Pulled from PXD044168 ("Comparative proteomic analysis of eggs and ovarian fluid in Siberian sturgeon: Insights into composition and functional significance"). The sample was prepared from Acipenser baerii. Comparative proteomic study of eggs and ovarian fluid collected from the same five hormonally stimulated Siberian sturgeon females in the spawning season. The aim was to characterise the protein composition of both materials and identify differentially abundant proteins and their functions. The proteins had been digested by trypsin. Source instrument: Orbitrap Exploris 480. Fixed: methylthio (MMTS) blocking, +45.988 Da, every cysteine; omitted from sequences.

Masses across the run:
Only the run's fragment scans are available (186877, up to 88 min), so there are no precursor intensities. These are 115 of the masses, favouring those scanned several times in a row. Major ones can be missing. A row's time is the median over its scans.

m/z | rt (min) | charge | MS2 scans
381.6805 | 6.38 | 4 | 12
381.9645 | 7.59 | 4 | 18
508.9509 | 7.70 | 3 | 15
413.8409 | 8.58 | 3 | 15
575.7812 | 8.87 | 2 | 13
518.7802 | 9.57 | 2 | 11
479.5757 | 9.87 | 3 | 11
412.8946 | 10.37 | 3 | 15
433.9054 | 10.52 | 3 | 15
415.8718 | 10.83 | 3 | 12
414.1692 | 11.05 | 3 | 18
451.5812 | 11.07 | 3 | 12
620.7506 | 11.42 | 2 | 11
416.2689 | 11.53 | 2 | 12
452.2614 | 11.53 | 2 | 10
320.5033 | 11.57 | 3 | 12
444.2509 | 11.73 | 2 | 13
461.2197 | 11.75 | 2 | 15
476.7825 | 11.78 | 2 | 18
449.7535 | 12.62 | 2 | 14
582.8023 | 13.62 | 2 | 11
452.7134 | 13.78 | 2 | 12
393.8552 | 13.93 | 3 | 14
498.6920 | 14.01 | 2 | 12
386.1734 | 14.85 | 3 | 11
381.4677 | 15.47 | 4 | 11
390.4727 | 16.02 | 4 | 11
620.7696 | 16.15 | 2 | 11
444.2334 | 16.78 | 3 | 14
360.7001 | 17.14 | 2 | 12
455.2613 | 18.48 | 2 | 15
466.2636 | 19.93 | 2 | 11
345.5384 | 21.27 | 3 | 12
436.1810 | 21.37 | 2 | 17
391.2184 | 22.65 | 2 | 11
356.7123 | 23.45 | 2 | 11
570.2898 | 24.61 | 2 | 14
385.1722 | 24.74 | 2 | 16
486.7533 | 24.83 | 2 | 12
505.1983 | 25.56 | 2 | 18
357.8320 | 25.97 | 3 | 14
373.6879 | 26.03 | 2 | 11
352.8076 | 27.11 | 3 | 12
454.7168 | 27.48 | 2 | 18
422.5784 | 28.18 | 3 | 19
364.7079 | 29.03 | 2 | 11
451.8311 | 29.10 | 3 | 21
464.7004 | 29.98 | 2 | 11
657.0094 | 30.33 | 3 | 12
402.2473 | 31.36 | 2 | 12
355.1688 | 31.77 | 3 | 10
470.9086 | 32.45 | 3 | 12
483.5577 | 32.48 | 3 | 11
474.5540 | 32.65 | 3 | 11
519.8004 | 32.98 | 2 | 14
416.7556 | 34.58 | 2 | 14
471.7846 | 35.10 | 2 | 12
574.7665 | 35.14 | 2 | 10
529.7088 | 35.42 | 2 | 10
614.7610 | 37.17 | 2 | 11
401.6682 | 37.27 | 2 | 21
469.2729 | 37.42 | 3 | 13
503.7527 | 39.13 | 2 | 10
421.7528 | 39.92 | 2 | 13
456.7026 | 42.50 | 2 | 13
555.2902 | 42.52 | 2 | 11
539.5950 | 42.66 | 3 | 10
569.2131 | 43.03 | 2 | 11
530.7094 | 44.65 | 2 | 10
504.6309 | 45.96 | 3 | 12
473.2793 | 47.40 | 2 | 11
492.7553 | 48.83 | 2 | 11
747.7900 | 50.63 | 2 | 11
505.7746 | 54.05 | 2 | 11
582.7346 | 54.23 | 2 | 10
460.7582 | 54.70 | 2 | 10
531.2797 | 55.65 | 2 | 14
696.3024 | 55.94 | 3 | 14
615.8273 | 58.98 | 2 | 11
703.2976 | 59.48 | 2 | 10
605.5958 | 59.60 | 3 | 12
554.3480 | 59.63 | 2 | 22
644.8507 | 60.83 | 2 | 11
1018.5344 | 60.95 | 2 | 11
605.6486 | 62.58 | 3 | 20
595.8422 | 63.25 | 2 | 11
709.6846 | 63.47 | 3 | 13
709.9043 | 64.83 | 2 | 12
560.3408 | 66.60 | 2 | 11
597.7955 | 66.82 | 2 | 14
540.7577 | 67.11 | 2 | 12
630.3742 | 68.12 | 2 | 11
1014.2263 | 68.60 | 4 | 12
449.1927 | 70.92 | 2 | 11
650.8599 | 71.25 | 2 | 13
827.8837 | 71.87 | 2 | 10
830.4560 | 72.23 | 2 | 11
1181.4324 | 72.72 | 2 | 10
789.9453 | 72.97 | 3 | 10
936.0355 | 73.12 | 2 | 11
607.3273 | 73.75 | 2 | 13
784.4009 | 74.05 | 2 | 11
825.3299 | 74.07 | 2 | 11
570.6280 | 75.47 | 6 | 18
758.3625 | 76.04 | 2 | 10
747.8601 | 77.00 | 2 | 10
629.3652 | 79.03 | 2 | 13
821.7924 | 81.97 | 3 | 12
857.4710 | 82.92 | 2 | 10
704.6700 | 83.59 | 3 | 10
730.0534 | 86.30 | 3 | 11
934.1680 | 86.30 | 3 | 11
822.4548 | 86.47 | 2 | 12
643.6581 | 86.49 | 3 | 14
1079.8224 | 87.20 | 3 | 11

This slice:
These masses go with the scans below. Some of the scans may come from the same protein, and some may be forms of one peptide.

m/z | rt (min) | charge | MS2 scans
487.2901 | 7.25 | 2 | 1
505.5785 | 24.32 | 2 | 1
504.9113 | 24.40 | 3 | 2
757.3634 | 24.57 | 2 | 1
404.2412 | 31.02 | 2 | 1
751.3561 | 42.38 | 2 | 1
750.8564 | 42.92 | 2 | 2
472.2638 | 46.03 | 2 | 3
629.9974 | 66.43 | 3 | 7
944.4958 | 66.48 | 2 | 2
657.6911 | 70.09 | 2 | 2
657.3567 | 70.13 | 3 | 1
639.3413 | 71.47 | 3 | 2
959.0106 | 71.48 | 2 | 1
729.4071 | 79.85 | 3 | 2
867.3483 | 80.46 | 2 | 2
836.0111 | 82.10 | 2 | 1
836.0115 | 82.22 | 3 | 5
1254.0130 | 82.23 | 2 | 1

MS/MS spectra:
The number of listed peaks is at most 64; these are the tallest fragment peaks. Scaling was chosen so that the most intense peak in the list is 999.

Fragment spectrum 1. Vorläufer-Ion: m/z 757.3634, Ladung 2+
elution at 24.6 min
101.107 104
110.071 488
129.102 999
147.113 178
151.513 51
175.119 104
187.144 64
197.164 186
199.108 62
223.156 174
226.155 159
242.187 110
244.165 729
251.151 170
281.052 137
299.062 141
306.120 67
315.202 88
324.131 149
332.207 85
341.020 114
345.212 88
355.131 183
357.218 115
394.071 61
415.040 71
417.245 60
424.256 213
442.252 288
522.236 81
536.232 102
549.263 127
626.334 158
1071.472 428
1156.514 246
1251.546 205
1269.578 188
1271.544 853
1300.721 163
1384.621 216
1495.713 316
Explained peaks: 147.113 -> y1 +K; 244.165 -> y2 +P; 345.212 -> y3 +T; 1156.514 -> y10; 1271.544 -> y11 +D; 1384.621 -> y12 +I; 242.187 -> b2 +KI; 357.218 -> b3 +D; 1071.472 -> b9; 536.232 -> b9^2+; 1269.578 -> b11 +PT; 129.102 -> y1-H2O; 226.155 -> y2-H2O; 424.256 -> y4-H2O; 1251.546 -> b11-H2O; 101.107 -> a1; 199.108 -> internal PT; 306.120 -> internal EGH-H2O; 324.131 -> internal EGH; 394.071 -> internal DCE; 110.071 -> imm. H
Shortlist:
  KIDCELEGHPTPK isolated at M+1 (high, 99%)
Protein: Transketolase (Tktl2, A0AAD8CIL8, Acipenser oxyrinchus)

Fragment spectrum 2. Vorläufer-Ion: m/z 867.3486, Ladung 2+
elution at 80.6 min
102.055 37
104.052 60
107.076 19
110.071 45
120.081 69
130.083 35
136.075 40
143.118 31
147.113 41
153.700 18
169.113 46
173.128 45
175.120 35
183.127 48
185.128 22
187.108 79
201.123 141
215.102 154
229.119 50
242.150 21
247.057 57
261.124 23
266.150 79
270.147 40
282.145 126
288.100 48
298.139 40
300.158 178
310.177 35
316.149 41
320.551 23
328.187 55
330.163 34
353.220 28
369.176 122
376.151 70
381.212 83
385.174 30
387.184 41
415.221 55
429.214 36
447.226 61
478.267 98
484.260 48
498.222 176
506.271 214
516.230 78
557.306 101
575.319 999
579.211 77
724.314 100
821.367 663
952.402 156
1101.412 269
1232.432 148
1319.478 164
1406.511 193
Explained peaks: 147.113 -> y1 +K; 310.177 -> y2 +Y; 381.212 -> y3 +A; 478.267 -> y4 +P; 575.319 -> y5 +P; 724.314 -> y6 +C; 821.367 -> y7 +P; 952.402 -> y8 +M; 1101.412 -> y9 +C; 1232.432 -> y10 +M; 1319.478 -> y11 +S; 1406.511 -> y12 +S; 215.102 -> b2 +VD; 328.187 -> b3 +I; 415.221 -> b4 +S; 187.108 -> a2; 173.128 -> internal IS-CO; 201.123 -> internal IS; 229.119 -> internal DI; 247.057 -> internal PC; 266.150 -> internal PPA; 298.139 -> internal DIS-H2O; 316.149 -> internal DIS; 429.214 -> internal PPAY; 104.052 -> imm. M; 136.075 -> imm. Y
Shortlist:
  VDISSMCMPCPPAYK (high, 99%)
Protein: Transketolase (Tktl2, A0AAD8CIL8, Acipenser oxyrinchus)

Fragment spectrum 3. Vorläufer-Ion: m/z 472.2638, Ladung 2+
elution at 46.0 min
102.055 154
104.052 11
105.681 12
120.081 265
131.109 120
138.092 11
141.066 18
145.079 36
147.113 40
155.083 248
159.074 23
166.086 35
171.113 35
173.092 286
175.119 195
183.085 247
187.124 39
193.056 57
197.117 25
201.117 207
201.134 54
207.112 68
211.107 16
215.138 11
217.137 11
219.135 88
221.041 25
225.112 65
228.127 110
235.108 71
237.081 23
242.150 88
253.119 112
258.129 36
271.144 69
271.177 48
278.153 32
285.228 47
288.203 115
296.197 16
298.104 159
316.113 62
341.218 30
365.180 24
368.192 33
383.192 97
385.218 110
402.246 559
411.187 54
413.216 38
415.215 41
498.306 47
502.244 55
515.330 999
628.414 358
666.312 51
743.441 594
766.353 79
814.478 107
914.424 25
Explained peaks: 175.119 -> y1 +R; 288.203 -> y2 +L; 402.246 -> y3 +N; 515.330 -> y4 +L; 628.414 -> y5 +L; 743.441 -> y6 +D; 814.478 -> y7 +A; 316.113 -> b3 +EAD; 271.177 -> y2-NH3; 385.218 -> y3-NH3; 498.306 -> y4-NH3; 298.104 -> b3-H2O; 411.187 -> b4-H2O; 102.055 -> a1; 173.092 -> a2; 341.218 -> internal LLN
Shortlist:
  EADLLNLR (high, 99%)
Protein: Transketolase (Tktl2, A0AAD8CIL8, Acipenser oxyrinchus)

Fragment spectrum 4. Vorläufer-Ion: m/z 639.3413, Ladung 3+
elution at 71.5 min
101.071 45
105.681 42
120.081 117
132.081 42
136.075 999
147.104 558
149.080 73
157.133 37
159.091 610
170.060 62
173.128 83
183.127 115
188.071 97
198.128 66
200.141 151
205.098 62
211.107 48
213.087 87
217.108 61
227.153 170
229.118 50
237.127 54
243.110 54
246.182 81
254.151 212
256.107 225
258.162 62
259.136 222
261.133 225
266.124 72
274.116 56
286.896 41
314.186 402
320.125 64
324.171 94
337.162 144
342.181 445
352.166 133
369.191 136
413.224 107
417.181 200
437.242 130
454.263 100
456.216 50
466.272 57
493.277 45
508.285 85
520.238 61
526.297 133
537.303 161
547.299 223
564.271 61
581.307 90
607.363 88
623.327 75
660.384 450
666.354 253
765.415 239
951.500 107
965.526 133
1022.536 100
Explained peaks: 246.182 -> y2 +VK; 466.272 -> y4 +GY; 537.303 -> y5 +A; 666.354 -> y6 +E; 765.415 -> y7 +V; 951.500 -> y8 +W; 1022.536 -> y9 +A; 266.124 -> b3 +GHA; 337.162 -> b4 +A; 547.299 -> b6 +PI; 660.384 -> b7 +L; 965.526 -> b10 +YAA; 136.075 -> imm. Y; 159.091 -> imm. W
Shortlist:
  GHAAPILYAAWVEAGYVK (high, 99%)
Protein: a variant or close relative of Transketolase (Tktl2, A0AAD8CIL8, Acipenser oxyrinchus)

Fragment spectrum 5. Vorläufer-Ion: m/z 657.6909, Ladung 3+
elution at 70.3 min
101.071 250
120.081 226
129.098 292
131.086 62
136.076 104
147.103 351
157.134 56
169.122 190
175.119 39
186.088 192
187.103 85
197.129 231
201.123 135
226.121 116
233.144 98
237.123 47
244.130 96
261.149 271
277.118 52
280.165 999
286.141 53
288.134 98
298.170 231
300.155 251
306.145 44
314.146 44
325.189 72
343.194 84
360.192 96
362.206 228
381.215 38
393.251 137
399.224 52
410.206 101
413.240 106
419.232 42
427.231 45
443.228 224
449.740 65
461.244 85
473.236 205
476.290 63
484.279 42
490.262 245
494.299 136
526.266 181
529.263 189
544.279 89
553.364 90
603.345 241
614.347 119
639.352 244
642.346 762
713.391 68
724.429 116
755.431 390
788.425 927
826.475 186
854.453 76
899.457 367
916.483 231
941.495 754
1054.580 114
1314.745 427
Explained peaks: 362.206 -> y3 +TNK; 490.262 -> y4 +Q; 603.345 -> y5 +I; 788.425 -> y7 +GQ; 916.483 -> y8 +Q; 244.130 -> b2 +DK; 343.194 -> b3 +V; 529.263 -> b5 +DA; 642.346 -> b6 +I; 755.431 -> b7 +L; 826.475 -> b8 +A; 941.495 -> b9 +D; 1054.580 -> b10 +L; 473.236 -> y4-NH3; 237.123 -> y4-NH3^2+; 713.391 -> y6-H2O; 899.457 -> y8-NH3; 449.740 -> y8-H2O^2+; 226.121 -> b2-H2O; 325.189 -> b3-H2O; 186.088 -> internal QG; 286.141 -> internal VDA; 300.155 -> internal DAI; 314.146 -> internal QGQ; 399.224 -> internal VDAI; 413.240 -> internal DAIL; 427.231 -> internal LQGQ; 101.071 -> imm. Q
Shortlist:
  DKVDAILADLQGQIQTNK isolated at M+1 (high, 99%)
Protein: Transketolase (Tktl2, A0AAD8CIL8, Acipenser oxyrinchus)

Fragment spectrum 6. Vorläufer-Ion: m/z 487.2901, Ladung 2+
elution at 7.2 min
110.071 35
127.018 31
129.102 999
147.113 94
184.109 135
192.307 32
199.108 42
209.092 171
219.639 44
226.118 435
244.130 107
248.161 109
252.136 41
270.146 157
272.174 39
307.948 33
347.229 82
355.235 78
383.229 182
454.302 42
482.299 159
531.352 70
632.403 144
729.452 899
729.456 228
Explained peaks: 147.113 -> y1 +K; 248.161 -> y2 +T; 347.229 -> y3 +V; 531.352 -> y5 +AI; 632.403 -> y6 +T; 729.452 -> y7 +P; 244.130 -> b2 +DK; 129.102 -> y1-H2O; 226.118 -> b2-H2O; 199.108 -> internal PT; 252.136 -> internal PTA-H2O; 270.146 -> internal PTA; 383.229 -> internal PTAI; 482.299 -> internal PTAIV
Shortlist:
  DKPTAIVTK isolated at M+1 (high, 99%)
Protein: Transketolase (Tktl2, A0AAD8CIL8, Acipenser oxyrinchus)

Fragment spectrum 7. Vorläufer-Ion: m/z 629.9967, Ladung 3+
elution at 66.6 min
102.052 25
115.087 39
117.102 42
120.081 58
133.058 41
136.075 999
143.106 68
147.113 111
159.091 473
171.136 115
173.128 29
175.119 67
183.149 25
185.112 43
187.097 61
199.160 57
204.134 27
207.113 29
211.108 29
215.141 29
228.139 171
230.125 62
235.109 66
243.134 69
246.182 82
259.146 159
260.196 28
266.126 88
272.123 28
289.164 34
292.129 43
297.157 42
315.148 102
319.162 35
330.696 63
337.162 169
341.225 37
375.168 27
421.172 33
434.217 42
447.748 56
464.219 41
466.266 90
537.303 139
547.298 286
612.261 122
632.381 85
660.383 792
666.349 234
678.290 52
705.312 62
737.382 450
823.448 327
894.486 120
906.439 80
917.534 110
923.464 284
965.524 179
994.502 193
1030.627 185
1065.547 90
Explained peaks: 147.113 -> y1 +K; 246.182 -> y2 +V; 466.266 -> y4 +GY; 537.303 -> y5 +A; 666.349 -> y6 +E; 737.382 -> y7 +A; 923.464 -> y8 +W; 994.502 -> y9 +A; 1065.547 -> y10 +A; 266.126 -> b3 +GHA; 337.162 -> b4 +A; 434.217 -> b5 +P; 547.298 -> b6 +I; 660.383 -> b7 +L; 330.696 -> b7^2+; 823.448 -> b8 +Y; 894.486 -> b9 +A; 447.748 -> b9^2+; 965.524 -> b10 +A; 906.439 -> y8-NH3; 207.113 -> internal YA-CO; 235.109 -> internal YA; 272.123 -> internal AEA; 292.129 -> internal AGY; 421.172 -> internal EAGY; 136.075 -> imm. Y; 159.091 -> imm. W
Shortlist:
  GHAAPILYAAWAEAGYVK (high, 99%)
Protein: Transketolase (Tktl2, A0AAD8CIL8, Acipenser oxyrinchus)

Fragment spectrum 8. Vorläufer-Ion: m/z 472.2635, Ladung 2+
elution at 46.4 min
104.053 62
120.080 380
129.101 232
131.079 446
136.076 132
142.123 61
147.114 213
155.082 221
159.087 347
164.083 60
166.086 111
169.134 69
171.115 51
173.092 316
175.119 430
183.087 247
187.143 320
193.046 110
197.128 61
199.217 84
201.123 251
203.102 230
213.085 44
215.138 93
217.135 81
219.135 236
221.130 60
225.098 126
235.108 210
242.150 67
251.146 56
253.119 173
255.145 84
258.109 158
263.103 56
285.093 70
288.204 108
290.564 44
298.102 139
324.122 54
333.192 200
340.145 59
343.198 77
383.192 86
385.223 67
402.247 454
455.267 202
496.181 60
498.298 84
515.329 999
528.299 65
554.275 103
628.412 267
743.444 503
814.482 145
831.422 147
Same precursor as scan 3 and at about the same time. Shared peaks include scan 3's y1, y2, y3, y4, y5, y6 and y7.
Explained peaks: 175.119 -> y1 +R; 288.204 -> y2 +L; 402.247 -> y3 +N; 515.329 -> y4 +L; 628.412 -> y5 +L; 743.444 -> y6 +D; 814.482 -> y7 +A; 385.223 -> y3-NH3; 498.298 -> y4-NH3; 298.102 -> b3-H2O; 173.092 -> a2
Shortlist:
  EADLLNLR (high, 99%)
Protein: Transketolase (Tktl2, A0AAD8CIL8, Acipenser oxyrinchus)

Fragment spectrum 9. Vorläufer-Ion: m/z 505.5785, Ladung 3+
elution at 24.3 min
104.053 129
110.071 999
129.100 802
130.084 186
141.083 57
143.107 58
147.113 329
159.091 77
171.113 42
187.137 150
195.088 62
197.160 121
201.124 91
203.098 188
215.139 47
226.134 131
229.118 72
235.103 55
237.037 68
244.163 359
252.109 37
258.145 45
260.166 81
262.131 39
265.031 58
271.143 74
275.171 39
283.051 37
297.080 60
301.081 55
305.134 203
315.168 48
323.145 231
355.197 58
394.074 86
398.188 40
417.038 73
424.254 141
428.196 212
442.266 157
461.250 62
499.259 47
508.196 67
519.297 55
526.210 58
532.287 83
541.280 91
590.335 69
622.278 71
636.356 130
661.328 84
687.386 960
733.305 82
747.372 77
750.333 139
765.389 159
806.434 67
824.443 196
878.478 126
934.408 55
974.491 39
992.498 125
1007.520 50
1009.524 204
Explained peaks: 147.113 -> y1 +K; 244.163 -> y2 +P; 442.266 -> y4 +PT; 636.356 -> y6 +GH; 765.389 -> y7 +E; 878.478 -> y8 +L; 1007.520 -> y9 +E; 934.408 -> b8; 130.084 -> y1-NH3; 424.254 -> y4-H2O; 747.372 -> y7-H2O; 394.074 -> internal DCE; 110.071 -> imm. H
Shortlist:
  KIDCELEGHPTPK isolated at M+2 (high, 99%)
Protein: Transketolase (Tktl2, A0AAD8CIL8, Acipenser oxyrinchus)

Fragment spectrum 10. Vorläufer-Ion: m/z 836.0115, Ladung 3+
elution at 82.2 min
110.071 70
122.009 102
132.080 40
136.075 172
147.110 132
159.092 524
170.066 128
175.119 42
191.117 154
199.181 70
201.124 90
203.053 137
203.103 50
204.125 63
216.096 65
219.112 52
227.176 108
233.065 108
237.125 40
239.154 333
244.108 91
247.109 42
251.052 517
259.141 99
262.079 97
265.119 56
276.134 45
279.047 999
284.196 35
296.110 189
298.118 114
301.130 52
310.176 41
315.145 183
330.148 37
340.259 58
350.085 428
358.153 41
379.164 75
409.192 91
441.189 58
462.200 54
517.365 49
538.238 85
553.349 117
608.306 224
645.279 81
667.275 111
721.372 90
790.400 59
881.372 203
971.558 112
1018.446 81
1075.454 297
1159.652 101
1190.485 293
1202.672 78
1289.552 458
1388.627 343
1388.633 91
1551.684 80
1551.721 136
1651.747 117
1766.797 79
Explained peaks: 296.110 -> y2 +CK; 409.192 -> y3 +L; 538.238 -> y4 +E; 667.275 -> y5 +E; 881.372 -> y7 +DV; 441.189 -> y7^2+; 1018.446 -> y8 +H; 1075.454 -> y9 +G; 1190.485 -> y10 +D; 1289.552 -> y11 +V; 645.279 -> y11^2+; 1388.627 -> y12 +V; 1551.684 -> y13 +Y; 1766.797 -> y15 +NT; 279.047 -> b2 +CE; 350.085 -> b3 +A; 122.009 -> a1; 251.052 -> a2; 191.117 -> internal AF-CO; 216.096 -> internal NT; 219.112 -> internal AF; 237.125 -> internal TY-CO; 244.108 -> internal GW; 247.109 -> internal TY-H2O; 265.119 -> internal TY; 276.134 -> internal AFG; 301.130 -> internal WN; 358.153 -> internal GWN; 379.164 -> internal NTY; 110.071 -> imm. H; 136.075 -> imm. Y; 159.092 -> imm. W
Shortlist:
  CEAFGWNTYVVDGHDVEELCK (high, 99%)
Protein: Transketolase (Tktl2, A0AAD8CIL8, Acipenser oxyrinchus)

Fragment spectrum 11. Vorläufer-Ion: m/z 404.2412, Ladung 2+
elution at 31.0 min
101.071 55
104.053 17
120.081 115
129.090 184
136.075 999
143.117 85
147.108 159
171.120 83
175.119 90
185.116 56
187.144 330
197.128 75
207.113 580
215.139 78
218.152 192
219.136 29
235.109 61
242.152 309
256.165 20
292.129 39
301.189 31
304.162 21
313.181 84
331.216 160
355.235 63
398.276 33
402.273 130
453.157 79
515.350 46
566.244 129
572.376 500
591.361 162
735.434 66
Explained peaks: 218.152 -> y2 +AK; 402.273 -> y4 +AL; 515.350 -> y5 +I; 572.376 -> y6 +G; 735.434 -> y7 +Y; 235.109 -> b2 +AY; 292.129 -> b3 +G; 207.113 -> a2; 242.152 -> internal GIA; 256.165 -> internal ALA; 355.235 -> internal GIAL; 136.075 -> imm. Y
Shortlist:
  AYGIALAK isolated at M+1 (high, 98%)
Protein: Transketolase (Tktl2, A0AAD8CIL8, Acipenser oxyrinchus)

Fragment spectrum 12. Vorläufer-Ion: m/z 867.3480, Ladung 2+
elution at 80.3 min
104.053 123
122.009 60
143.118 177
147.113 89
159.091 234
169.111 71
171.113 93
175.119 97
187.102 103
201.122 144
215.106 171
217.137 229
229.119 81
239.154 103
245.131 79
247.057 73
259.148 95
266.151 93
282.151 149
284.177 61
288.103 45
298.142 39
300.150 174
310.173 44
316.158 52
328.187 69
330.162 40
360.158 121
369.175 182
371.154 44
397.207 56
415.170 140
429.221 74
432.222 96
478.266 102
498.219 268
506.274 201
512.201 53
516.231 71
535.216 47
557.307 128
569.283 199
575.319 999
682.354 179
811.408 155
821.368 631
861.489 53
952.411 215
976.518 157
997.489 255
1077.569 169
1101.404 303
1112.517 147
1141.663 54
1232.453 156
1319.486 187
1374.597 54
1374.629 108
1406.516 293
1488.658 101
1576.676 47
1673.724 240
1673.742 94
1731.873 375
Same precursor as scan 2 and at about the same time. The peaks in common include scan 2's y4, y5, y7, y8, y9, y10, y11 and y12.
Explained peaks: 147.113 -> y1 +K; 310.173 -> y2 +Y; 478.266 -> y4 +PA; 575.319 -> y5 +P; 821.368 -> y7 +PC; 952.411 -> y8 +M; 1101.404 -> y9 +C; 1232.453 -> y10 +M; 1319.486 -> y11 +S; 1406.516 -> y12 +S; 215.106 -> b2 +VD; 328.187 -> b3 +I; 397.207 -> b4-H2O; 266.151 -> internal PPA; 512.201 -> internal PCPPA; 104.053 -> imm. M
Shortlist:
  VDISSMCMPCPPAYK (high, 99%)
Protein: Transketolase (Tktl2, A0AAD8CIL8, Acipenser oxyrinchus)

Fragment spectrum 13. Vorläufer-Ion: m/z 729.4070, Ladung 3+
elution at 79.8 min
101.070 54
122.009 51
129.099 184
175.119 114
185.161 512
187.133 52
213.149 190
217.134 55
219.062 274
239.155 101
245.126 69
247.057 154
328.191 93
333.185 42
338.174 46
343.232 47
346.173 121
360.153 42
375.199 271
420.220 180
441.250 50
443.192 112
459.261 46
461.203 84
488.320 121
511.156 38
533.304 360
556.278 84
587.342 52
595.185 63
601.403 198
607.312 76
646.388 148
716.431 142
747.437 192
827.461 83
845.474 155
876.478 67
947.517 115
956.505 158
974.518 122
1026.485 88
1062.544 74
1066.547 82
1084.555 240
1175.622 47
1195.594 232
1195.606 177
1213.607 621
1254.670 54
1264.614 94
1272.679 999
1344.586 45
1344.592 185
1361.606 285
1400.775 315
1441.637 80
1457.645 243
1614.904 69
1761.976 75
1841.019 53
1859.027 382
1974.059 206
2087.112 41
Explained peaks: 175.119 -> y1 +R; 333.185 -> y3 +SA; 420.220 -> y4 +S; 533.304 -> y5 +I; 646.388 -> y6 +I; 747.437 -> y7 +T; 876.478 -> y8 +E; 947.517 -> y9 +A; 1062.544 -> y10 +D; 1175.622 -> y11 +L; 1272.679 -> y12 +P; 1400.775 -> y13 +K; 1614.904 -> y15 +TI; 1761.976 -> y16 +F; 1859.027 -> y17 +P; 1974.059 -> y18 +D; 827.461 -> b15^2+; 1254.670 -> y12-H2O; 1841.019 -> y17-H2O; 343.232 -> internal TIK; 360.153 -> internal DPF; 459.261 -> internal PFTI; 461.203 -> internal DPFT
Shortlist:
  VIDPFTIKPLDAETIISSAR (high, 99%)
Protein: a variant or close relative of Transketolase (Tktl2, A0AAD8CIL8, Acipenser oxyrinchus)

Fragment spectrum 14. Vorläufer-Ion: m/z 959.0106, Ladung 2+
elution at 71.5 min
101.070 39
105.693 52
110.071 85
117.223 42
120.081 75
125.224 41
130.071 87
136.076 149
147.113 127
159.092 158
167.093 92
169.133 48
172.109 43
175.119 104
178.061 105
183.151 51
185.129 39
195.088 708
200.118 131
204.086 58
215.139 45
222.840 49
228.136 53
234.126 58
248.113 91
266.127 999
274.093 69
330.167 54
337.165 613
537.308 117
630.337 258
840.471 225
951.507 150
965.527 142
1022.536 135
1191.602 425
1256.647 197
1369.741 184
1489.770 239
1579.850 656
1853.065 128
Explained peaks: 147.113 -> y1 +K; 537.308 -> y5; 951.507 -> y8 +WVE; 1022.536 -> y9 +A; 1256.647 -> y11 +YA; 1369.741 -> y12 +L; 1579.850 -> y14 +PI; 195.088 -> b2 +GH; 266.127 -> b3 +A; 337.165 -> b4 +A; 965.527 -> b10; 248.113 -> b3-H2O; 1489.770 -> b15-H2O; 167.093 -> a2; 110.071 -> imm. H; 136.076 -> imm. Y; 159.092 -> imm. W
Shortlist:
  GHAAPILYAAWVEAGYVK isolated at M+1 (high, 99%)
Protein: a variant or close relative of Transketolase (Tktl2, A0AAD8CIL8, Acipenser oxyrinchus)

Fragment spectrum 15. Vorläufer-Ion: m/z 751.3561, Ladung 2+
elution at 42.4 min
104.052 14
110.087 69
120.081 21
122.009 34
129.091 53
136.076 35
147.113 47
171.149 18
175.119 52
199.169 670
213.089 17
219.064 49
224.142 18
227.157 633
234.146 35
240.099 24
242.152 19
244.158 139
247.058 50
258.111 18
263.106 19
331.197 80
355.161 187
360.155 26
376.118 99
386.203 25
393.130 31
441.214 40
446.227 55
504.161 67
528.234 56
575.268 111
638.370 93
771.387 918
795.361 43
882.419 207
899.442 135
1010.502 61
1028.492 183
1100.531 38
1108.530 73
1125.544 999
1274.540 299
Explained peaks: 147.113 -> y1 +K; 331.197 -> y3 +SP; 446.227 -> y4 +D; 575.268 -> y5 +E; 771.387 -> y7 +PV; 386.203 -> y7^2+; 899.442 -> y8 +Q; 1028.492 -> y9 +E; 1125.544 -> y10 +P; 1274.540 -> y11 +C; 882.419 -> y8-NH3; 441.214 -> y8-H2O^2+; 1108.530 -> y10-NH3; 219.064 -> internal CP-CO; 240.099 -> internal EQ-H2O; 247.058 -> internal CP; 258.111 -> internal EQ; 355.161 -> internal PEQ; 504.161 -> internal CPEQ; 528.234 -> internal PVEDS
Shortlist:
  LLCPEQPVEDSPK isolated at M+1 (high, 99%)
Protein: Transketolase (Tktl2, A0AAD8CIL8, Acipenser oxyrinchus)

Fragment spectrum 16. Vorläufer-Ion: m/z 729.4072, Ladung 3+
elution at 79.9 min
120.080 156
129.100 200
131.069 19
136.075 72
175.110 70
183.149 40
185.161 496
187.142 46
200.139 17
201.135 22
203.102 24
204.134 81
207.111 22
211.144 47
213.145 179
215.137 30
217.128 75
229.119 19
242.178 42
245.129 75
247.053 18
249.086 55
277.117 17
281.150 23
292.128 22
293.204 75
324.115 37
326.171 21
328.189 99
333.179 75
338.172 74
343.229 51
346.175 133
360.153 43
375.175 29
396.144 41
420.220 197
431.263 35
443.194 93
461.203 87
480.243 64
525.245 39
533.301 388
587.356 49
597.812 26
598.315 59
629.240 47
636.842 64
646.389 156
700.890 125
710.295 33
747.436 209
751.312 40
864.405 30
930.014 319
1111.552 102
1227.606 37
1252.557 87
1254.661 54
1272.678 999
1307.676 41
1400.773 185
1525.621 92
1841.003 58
The same precursor as scan 13 and at about the same time. Recurring here: scan 13's y4, y5, y6, y7, y12 and y13.
Explained peaks: 420.220 -> y4; 533.301 -> y5 +I; 646.389 -> y6 +I; 747.436 -> y7 +T; 1272.678 -> y12; 636.842 -> y12^2+; 1400.773 -> y13 +K; 700.890 -> y13^2+; 930.014 -> y17^2+; 328.189 -> b3 +VID; 1254.661 -> y12-H2O; 1841.003 -> y17-H2O; 183.149 -> internal PL-CO; 187.142 -> internal TI-CO; 211.144 -> internal PL; 215.137 -> internal TI; 229.119 -> internal ID; 245.129 -> internal PF; 326.171 -> internal IDP; 346.175 -> internal PFT; 360.153 -> internal DPF; 461.203 -> internal DPFT; 587.356 -> internal PFTIK; 120.080 -> imm. F
Shortlist:
  VIDPFTIKPLDAETIISSAR (fairly high, 90%)
Protein: a variant or close relative of Transketolase (Tktl2, A0AAD8CIL8, Acipenser oxyrinchus)

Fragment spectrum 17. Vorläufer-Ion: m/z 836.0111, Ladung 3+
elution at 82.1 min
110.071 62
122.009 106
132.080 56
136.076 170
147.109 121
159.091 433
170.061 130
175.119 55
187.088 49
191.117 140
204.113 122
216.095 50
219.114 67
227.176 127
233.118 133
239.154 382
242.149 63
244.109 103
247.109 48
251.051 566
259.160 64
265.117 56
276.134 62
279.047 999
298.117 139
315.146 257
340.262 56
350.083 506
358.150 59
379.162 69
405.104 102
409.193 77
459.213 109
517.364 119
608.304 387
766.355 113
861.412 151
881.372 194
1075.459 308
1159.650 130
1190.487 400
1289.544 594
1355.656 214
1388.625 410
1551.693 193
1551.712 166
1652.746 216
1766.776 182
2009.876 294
The same precursor as scan 10 and at about the same time. Recurring here: that scan's y3, y7, y9, y10, y11, y12, y13 and y15.
Explained peaks: 409.193 -> y3 +LCK; 766.355 -> y6 +VEE; 881.372 -> y7 +D; 1075.459 -> y9 +GH; 1190.487 -> y10 +D; 1289.544 -> y11 +V; 1388.625 -> y12 +V; 1551.693 -> y13 +Y; 1652.746 -> y14 +T; 1766.776 -> y15 +N; 2009.876 -> y17 +GW; 279.047 -> b2 +CE; 350.083 -> b3 +A; 122.009 -> a1; 251.051 -> a2; 191.117 -> internal AF-CO; 219.114 -> internal AF; 244.109 -> internal GW; 247.109 -> internal TY-H2O; 265.117 -> internal TY; 276.134 -> internal AFG; 358.150 -> internal GWN; 379.162 -> internal NTY; 110.071 -> imm. H; 136.076 -> imm. Y; 159.091 -> imm. W
Shortlist:
  CEAFGWNTYVVDGHDVEELCK (high, 99%)
Protein: Transketolase (Tktl2, A0AAD8CIL8, Acipenser oxyrinchus)

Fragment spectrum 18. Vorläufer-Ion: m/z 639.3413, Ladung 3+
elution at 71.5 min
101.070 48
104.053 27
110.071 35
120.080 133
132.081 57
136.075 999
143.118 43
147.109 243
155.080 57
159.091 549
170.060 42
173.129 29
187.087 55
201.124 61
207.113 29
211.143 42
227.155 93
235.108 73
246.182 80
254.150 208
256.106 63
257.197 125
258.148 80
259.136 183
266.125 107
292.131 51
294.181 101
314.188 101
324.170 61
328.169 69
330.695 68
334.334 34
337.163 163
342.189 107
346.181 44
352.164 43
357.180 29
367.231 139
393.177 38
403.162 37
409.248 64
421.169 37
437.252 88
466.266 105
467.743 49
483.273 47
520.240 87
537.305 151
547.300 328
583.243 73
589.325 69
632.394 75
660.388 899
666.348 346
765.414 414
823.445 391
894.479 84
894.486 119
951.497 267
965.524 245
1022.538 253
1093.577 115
The same precursor as scan 4 and at about the same time. Recurring here: that scan's b10, y2, y4, y5, y6, y7, y8 and y9.
Explained peaks: 246.182 -> y2 +VK; 409.248 -> y3 +Y; 466.266 -> y4 +G; 537.305 -> y5 +A; 666.348 -> y6 +E; 765.414 -> y7 +V; 951.497 -> y8 +W; 1022.538 -> y9 +A; 1093.577 -> y10 +A; 266.125 -> b3 +GHA; 337.163 -> b4 +A; 547.300 -> b6 +PI; 660.388 -> b7 +L; 330.695 -> b7^2+; 823.445 -> b8 +Y; 894.486 -> b9 +A; 965.524 -> b10 +A; 483.273 -> b10^2+; 467.743 -> y8-NH3^2+; 632.394 -> a7; 207.113 -> internal YA-CO; 211.143 -> internal PI; 235.108 -> internal YA; 292.131 -> internal AGY; 357.180 -> internal VEAG; 110.071 -> imm. H; 136.075 -> imm. Y; 159.091 -> imm. W
Shortlist:
  GHAAPILYAAWVEAGYVK (high, 99%)
Protein: a variant or close relative of Transketolase (Tktl2, A0AAD8CIL8, Acipenser oxyrinchus)

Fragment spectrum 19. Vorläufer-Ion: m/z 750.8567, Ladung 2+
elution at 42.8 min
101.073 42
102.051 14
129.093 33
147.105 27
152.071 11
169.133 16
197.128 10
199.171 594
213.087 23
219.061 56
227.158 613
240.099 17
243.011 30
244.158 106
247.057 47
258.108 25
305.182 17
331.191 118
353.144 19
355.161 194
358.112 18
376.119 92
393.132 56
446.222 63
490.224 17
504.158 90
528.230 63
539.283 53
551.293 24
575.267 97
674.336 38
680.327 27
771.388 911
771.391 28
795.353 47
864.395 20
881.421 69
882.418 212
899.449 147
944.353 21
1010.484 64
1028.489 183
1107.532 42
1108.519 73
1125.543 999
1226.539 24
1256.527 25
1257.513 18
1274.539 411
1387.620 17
Explained peaks: 446.222 -> y4; 575.267 -> y5 +E; 674.336 -> y6 +V; 771.388 -> y7 +P; 899.449 -> y8 +Q; 1028.489 -> y9 +E; 1125.543 -> y10 +P; 1274.539 -> y11 +C; 1387.620 -> y12 +L; 882.418 -> y8-NH3; 1010.484 -> y9-H2O; 1107.532 -> y10-H2O; 1108.519 -> y10-NH3; 1256.527 -> y11-H2O; 1257.513 -> y11-NH3; 169.133 -> internal PV-CO; 197.128 -> internal PV; 219.061 -> internal CP-CO; 240.099 -> internal EQ-H2O; 247.057 -> internal CP; 258.108 -> internal EQ; 355.161 -> internal PEQ; 504.158 -> internal CPEQ; 528.230 -> internal PVEDS; 680.327 -> internal PEQPVE
Shortlist:
  LLCPEQPVEDSPK (high, 99%)
Protein: Transketolase (Tktl2, A0AAD8CIL8, Acipenser oxyrinchus)

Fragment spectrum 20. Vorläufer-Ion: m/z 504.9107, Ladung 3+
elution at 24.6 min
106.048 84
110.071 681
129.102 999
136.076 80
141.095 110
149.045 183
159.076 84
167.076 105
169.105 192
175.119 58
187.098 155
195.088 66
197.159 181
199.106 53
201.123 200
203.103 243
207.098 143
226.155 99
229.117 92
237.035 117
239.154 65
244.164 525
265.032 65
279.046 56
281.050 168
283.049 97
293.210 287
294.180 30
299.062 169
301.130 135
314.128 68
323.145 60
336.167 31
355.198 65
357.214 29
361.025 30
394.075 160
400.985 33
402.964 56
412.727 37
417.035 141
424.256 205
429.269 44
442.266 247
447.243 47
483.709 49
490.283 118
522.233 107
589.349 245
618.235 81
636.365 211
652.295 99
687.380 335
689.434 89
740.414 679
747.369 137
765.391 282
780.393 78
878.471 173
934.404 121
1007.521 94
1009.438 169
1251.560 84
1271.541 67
Explained peaks: 244.164 -> y2 +PK; 442.266 -> y4 +PT; 765.391 -> y7 +EGH; 878.471 -> y8 +L; 1007.521 -> y9 +E; 1271.541 -> y11 +DC; 357.214 -> b3 +KID; 934.404 -> b8; 129.102 -> y1-H2O; 226.155 -> y2-H2O; 424.256 -> y4-H2O; 618.235 -> b5-NH3; 1251.560 -> b11-H2O; 336.167 -> internal HPT; 394.075 -> internal DCE; 110.071 -> imm. H
Shortlist:
  KIDCELEGHPTPK (high, 99%)
Protein: Transketolase (Tktl2, A0AAD8CIL8, Acipenser oxyrinchus)

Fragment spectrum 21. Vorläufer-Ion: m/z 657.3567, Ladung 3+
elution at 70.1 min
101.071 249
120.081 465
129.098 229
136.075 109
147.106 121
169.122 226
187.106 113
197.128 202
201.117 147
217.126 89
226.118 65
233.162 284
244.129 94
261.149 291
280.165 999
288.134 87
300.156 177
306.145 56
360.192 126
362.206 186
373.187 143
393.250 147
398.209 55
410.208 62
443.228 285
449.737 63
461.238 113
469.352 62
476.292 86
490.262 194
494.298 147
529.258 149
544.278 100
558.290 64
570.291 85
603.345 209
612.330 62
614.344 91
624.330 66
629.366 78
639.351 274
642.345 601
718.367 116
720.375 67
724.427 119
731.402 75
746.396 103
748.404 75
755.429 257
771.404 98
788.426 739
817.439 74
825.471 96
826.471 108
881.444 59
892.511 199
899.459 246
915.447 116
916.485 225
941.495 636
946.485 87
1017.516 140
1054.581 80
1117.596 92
Explained peaks: 362.206 -> y3 +TNK; 490.262 -> y4 +Q; 603.345 -> y5 +I; 731.402 -> y6 +Q; 788.426 -> y7 +G; 916.485 -> y8 +Q; 244.129 -> b2 +DK; 529.258 -> b5 +VDA; 642.345 -> b6 +I; 755.429 -> b7 +L; 826.471 -> b8 +A; 941.495 -> b9 +D; 1054.581 -> b10 +L; 771.404 -> y7-NH3; 899.459 -> y8-NH3; 449.737 -> y8-H2O^2+; 748.404 -> y14-NH3^2+; 226.118 -> b2-H2O; 624.330 -> b6-H2O; 300.156 -> internal DAI; 101.071 -> imm. Q
Shortlist:
  DKVDAILADLQGQIQTNK (high, 99%)
Protein: Transketolase (Tktl2, A0AAD8CIL8, Acipenser oxyrinchus)

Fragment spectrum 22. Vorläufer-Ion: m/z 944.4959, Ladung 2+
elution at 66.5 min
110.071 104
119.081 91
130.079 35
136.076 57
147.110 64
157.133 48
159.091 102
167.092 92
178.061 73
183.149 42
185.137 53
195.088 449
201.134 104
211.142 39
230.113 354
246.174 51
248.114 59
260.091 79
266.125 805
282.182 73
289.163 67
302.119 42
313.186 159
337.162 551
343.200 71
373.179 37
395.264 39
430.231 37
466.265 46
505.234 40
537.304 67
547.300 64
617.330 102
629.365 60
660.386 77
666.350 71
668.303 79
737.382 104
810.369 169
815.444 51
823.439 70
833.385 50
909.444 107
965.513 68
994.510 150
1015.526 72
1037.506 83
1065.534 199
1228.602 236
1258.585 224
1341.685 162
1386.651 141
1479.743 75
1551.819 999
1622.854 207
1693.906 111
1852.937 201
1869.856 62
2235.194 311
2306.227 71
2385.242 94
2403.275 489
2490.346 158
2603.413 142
Same neutral mass as scan 7, at another charge and at about the same time. Shared peaks include that scan's b10, y1, y4, y5, y6, y7, y9 and y10.
Explained peaks: 147.110 -> y1 +K; 466.265 -> y4 +GYV; 537.304 -> y5 +A; 666.350 -> y6 +E; 737.382 -> y7 +A; 994.510 -> y9 +AW; 1065.534 -> y10 +A; 1228.602 -> y11 +Y; 1341.685 -> y12 +L; 1551.819 -> y14 +PI; 1622.854 -> y15 +A; 1693.906 -> y16 +A; 195.088 -> b2 +GH; 266.125 -> b3 +A; 337.162 -> b4 +A; 547.300 -> b6 +PI; 660.386 -> b7 +L; 823.439 -> b8 +Y; 965.513 -> b10 +AA; 1479.743 -> b15; 248.114 -> b3-H2O; 167.092 -> a2; 183.149 -> internal PI-CO; 211.142 -> internal PI; 282.182 -> internal API; 395.264 -> internal APIL; 629.365 -> internal PILYAA; 110.071 -> imm. H; 136.076 -> imm. Y; 159.091 -> imm. W
Shortlist:
  GHAAPILYAAWAEAGYVK (high, 99%)
Protein: Transketolase (Tktl2, A0AAD8CIL8, Acipenser oxyrinchus)
Further peaks fit a co-eluting peptide: SDGLQQGYQVAAYTDNR (2+), giving 289.163 -> y2; 505.234 -> y4; 668.303 -> y5; 810.369 -> y7; 909.444 -> y8; 1037.506 -> y9

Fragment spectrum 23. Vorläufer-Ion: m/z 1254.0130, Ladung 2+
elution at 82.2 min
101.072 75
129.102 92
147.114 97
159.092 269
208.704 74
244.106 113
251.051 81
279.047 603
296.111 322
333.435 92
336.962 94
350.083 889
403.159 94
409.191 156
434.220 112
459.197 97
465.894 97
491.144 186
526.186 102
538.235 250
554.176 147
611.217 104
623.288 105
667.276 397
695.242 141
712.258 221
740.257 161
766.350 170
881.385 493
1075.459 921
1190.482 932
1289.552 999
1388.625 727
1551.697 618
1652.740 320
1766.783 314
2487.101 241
Explained peaks: 147.114 -> y1 +K; 296.111 -> y2 +C; 409.191 -> y3 +L; 538.235 -> y4 +E; 667.276 -> y5 +E; 766.350 -> y6 +V; 881.385 -> y7 +D; 1075.459 -> y9 +GH; 1190.482 -> y10 +D; 1289.552 -> y11 +V; 1388.625 -> y12 +V; 1551.697 -> y13 +Y; 1652.740 -> y14 +T; 1766.783 -> y15 +N; 279.047 -> b2 +CE; 350.083 -> b3 +A; 554.176 -> b5 +FG; 740.257 -> b6 +W; 129.102 -> y1-H2O; 251.051 -> a2; 712.258 -> a6; 159.092 -> imm. W
Shortlist:
  CEAFGWNTYVVDGHDVEELCK isolated at M+1 (high, 99%)
Protein: Transketolase (Tktl2, A0AAD8CIL8, Acipenser oxyrinchus)

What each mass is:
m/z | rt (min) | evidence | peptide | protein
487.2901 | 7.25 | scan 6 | DKPTAIVTK isolated at M+1 | Tktl2
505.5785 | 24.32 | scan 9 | KIDCELEGHPTPK isolated at M+2 | Tktl2
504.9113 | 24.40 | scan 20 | KIDCELEGHPTPK | Tktl2
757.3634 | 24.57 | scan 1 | KIDCELEGHPTPK isolated at M+1 | Tktl2
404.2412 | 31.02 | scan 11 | AYGIALAK isolated at M+1 | Tktl2
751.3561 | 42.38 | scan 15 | LLCPEQPVEDSPK isolated at M+1 | Tktl2
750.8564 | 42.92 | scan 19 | LLCPEQPVEDSPK | Tktl2
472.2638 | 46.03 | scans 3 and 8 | EADLLNLR | Tktl2
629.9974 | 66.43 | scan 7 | GHAAPILYAAWAEAGYVK | Tktl2
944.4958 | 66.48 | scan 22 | GHAAPILYAAWAEAGYVK | Tktl2
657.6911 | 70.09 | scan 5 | DKVDAILADLQGQIQTNK isolated at M+1 | Tktl2
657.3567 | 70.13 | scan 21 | DKVDAILADLQGQIQTNK | Tktl2
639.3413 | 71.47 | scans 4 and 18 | GHAAPILYAAWVEAGYVK | a variant or close relative of Tktl2
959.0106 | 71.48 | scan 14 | GHAAPILYAAWVEAGYVK isolated at M+1 | a variant or close relative of Tktl2
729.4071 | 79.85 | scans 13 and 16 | VIDPFTIKPLDAETIISSAR | a variant or close relative of Tktl2
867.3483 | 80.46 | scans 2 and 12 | VDISSMCMPCPPAYK | Tktl2
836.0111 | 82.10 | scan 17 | CEAFGWNTYVVDGHDVEELCK | Tktl2
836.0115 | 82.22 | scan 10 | CEAFGWNTYVVDGHDVEELCK | Tktl2
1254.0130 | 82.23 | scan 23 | CEAFGWNTYVVDGHDVEELCK isolated at M+1 | Tktl2

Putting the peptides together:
- Scans 1, 2, 3, 4, 5, 6, 7, 8, 9, 10, 11, 12, 13, 14, 15, 16, 17, 18, 19, 20, 21, 22 and 23: 11 peptides of Transketolase (Tktl2, A0AAD8CIL8, Acipenser oxyrinchus) or of its close relatives.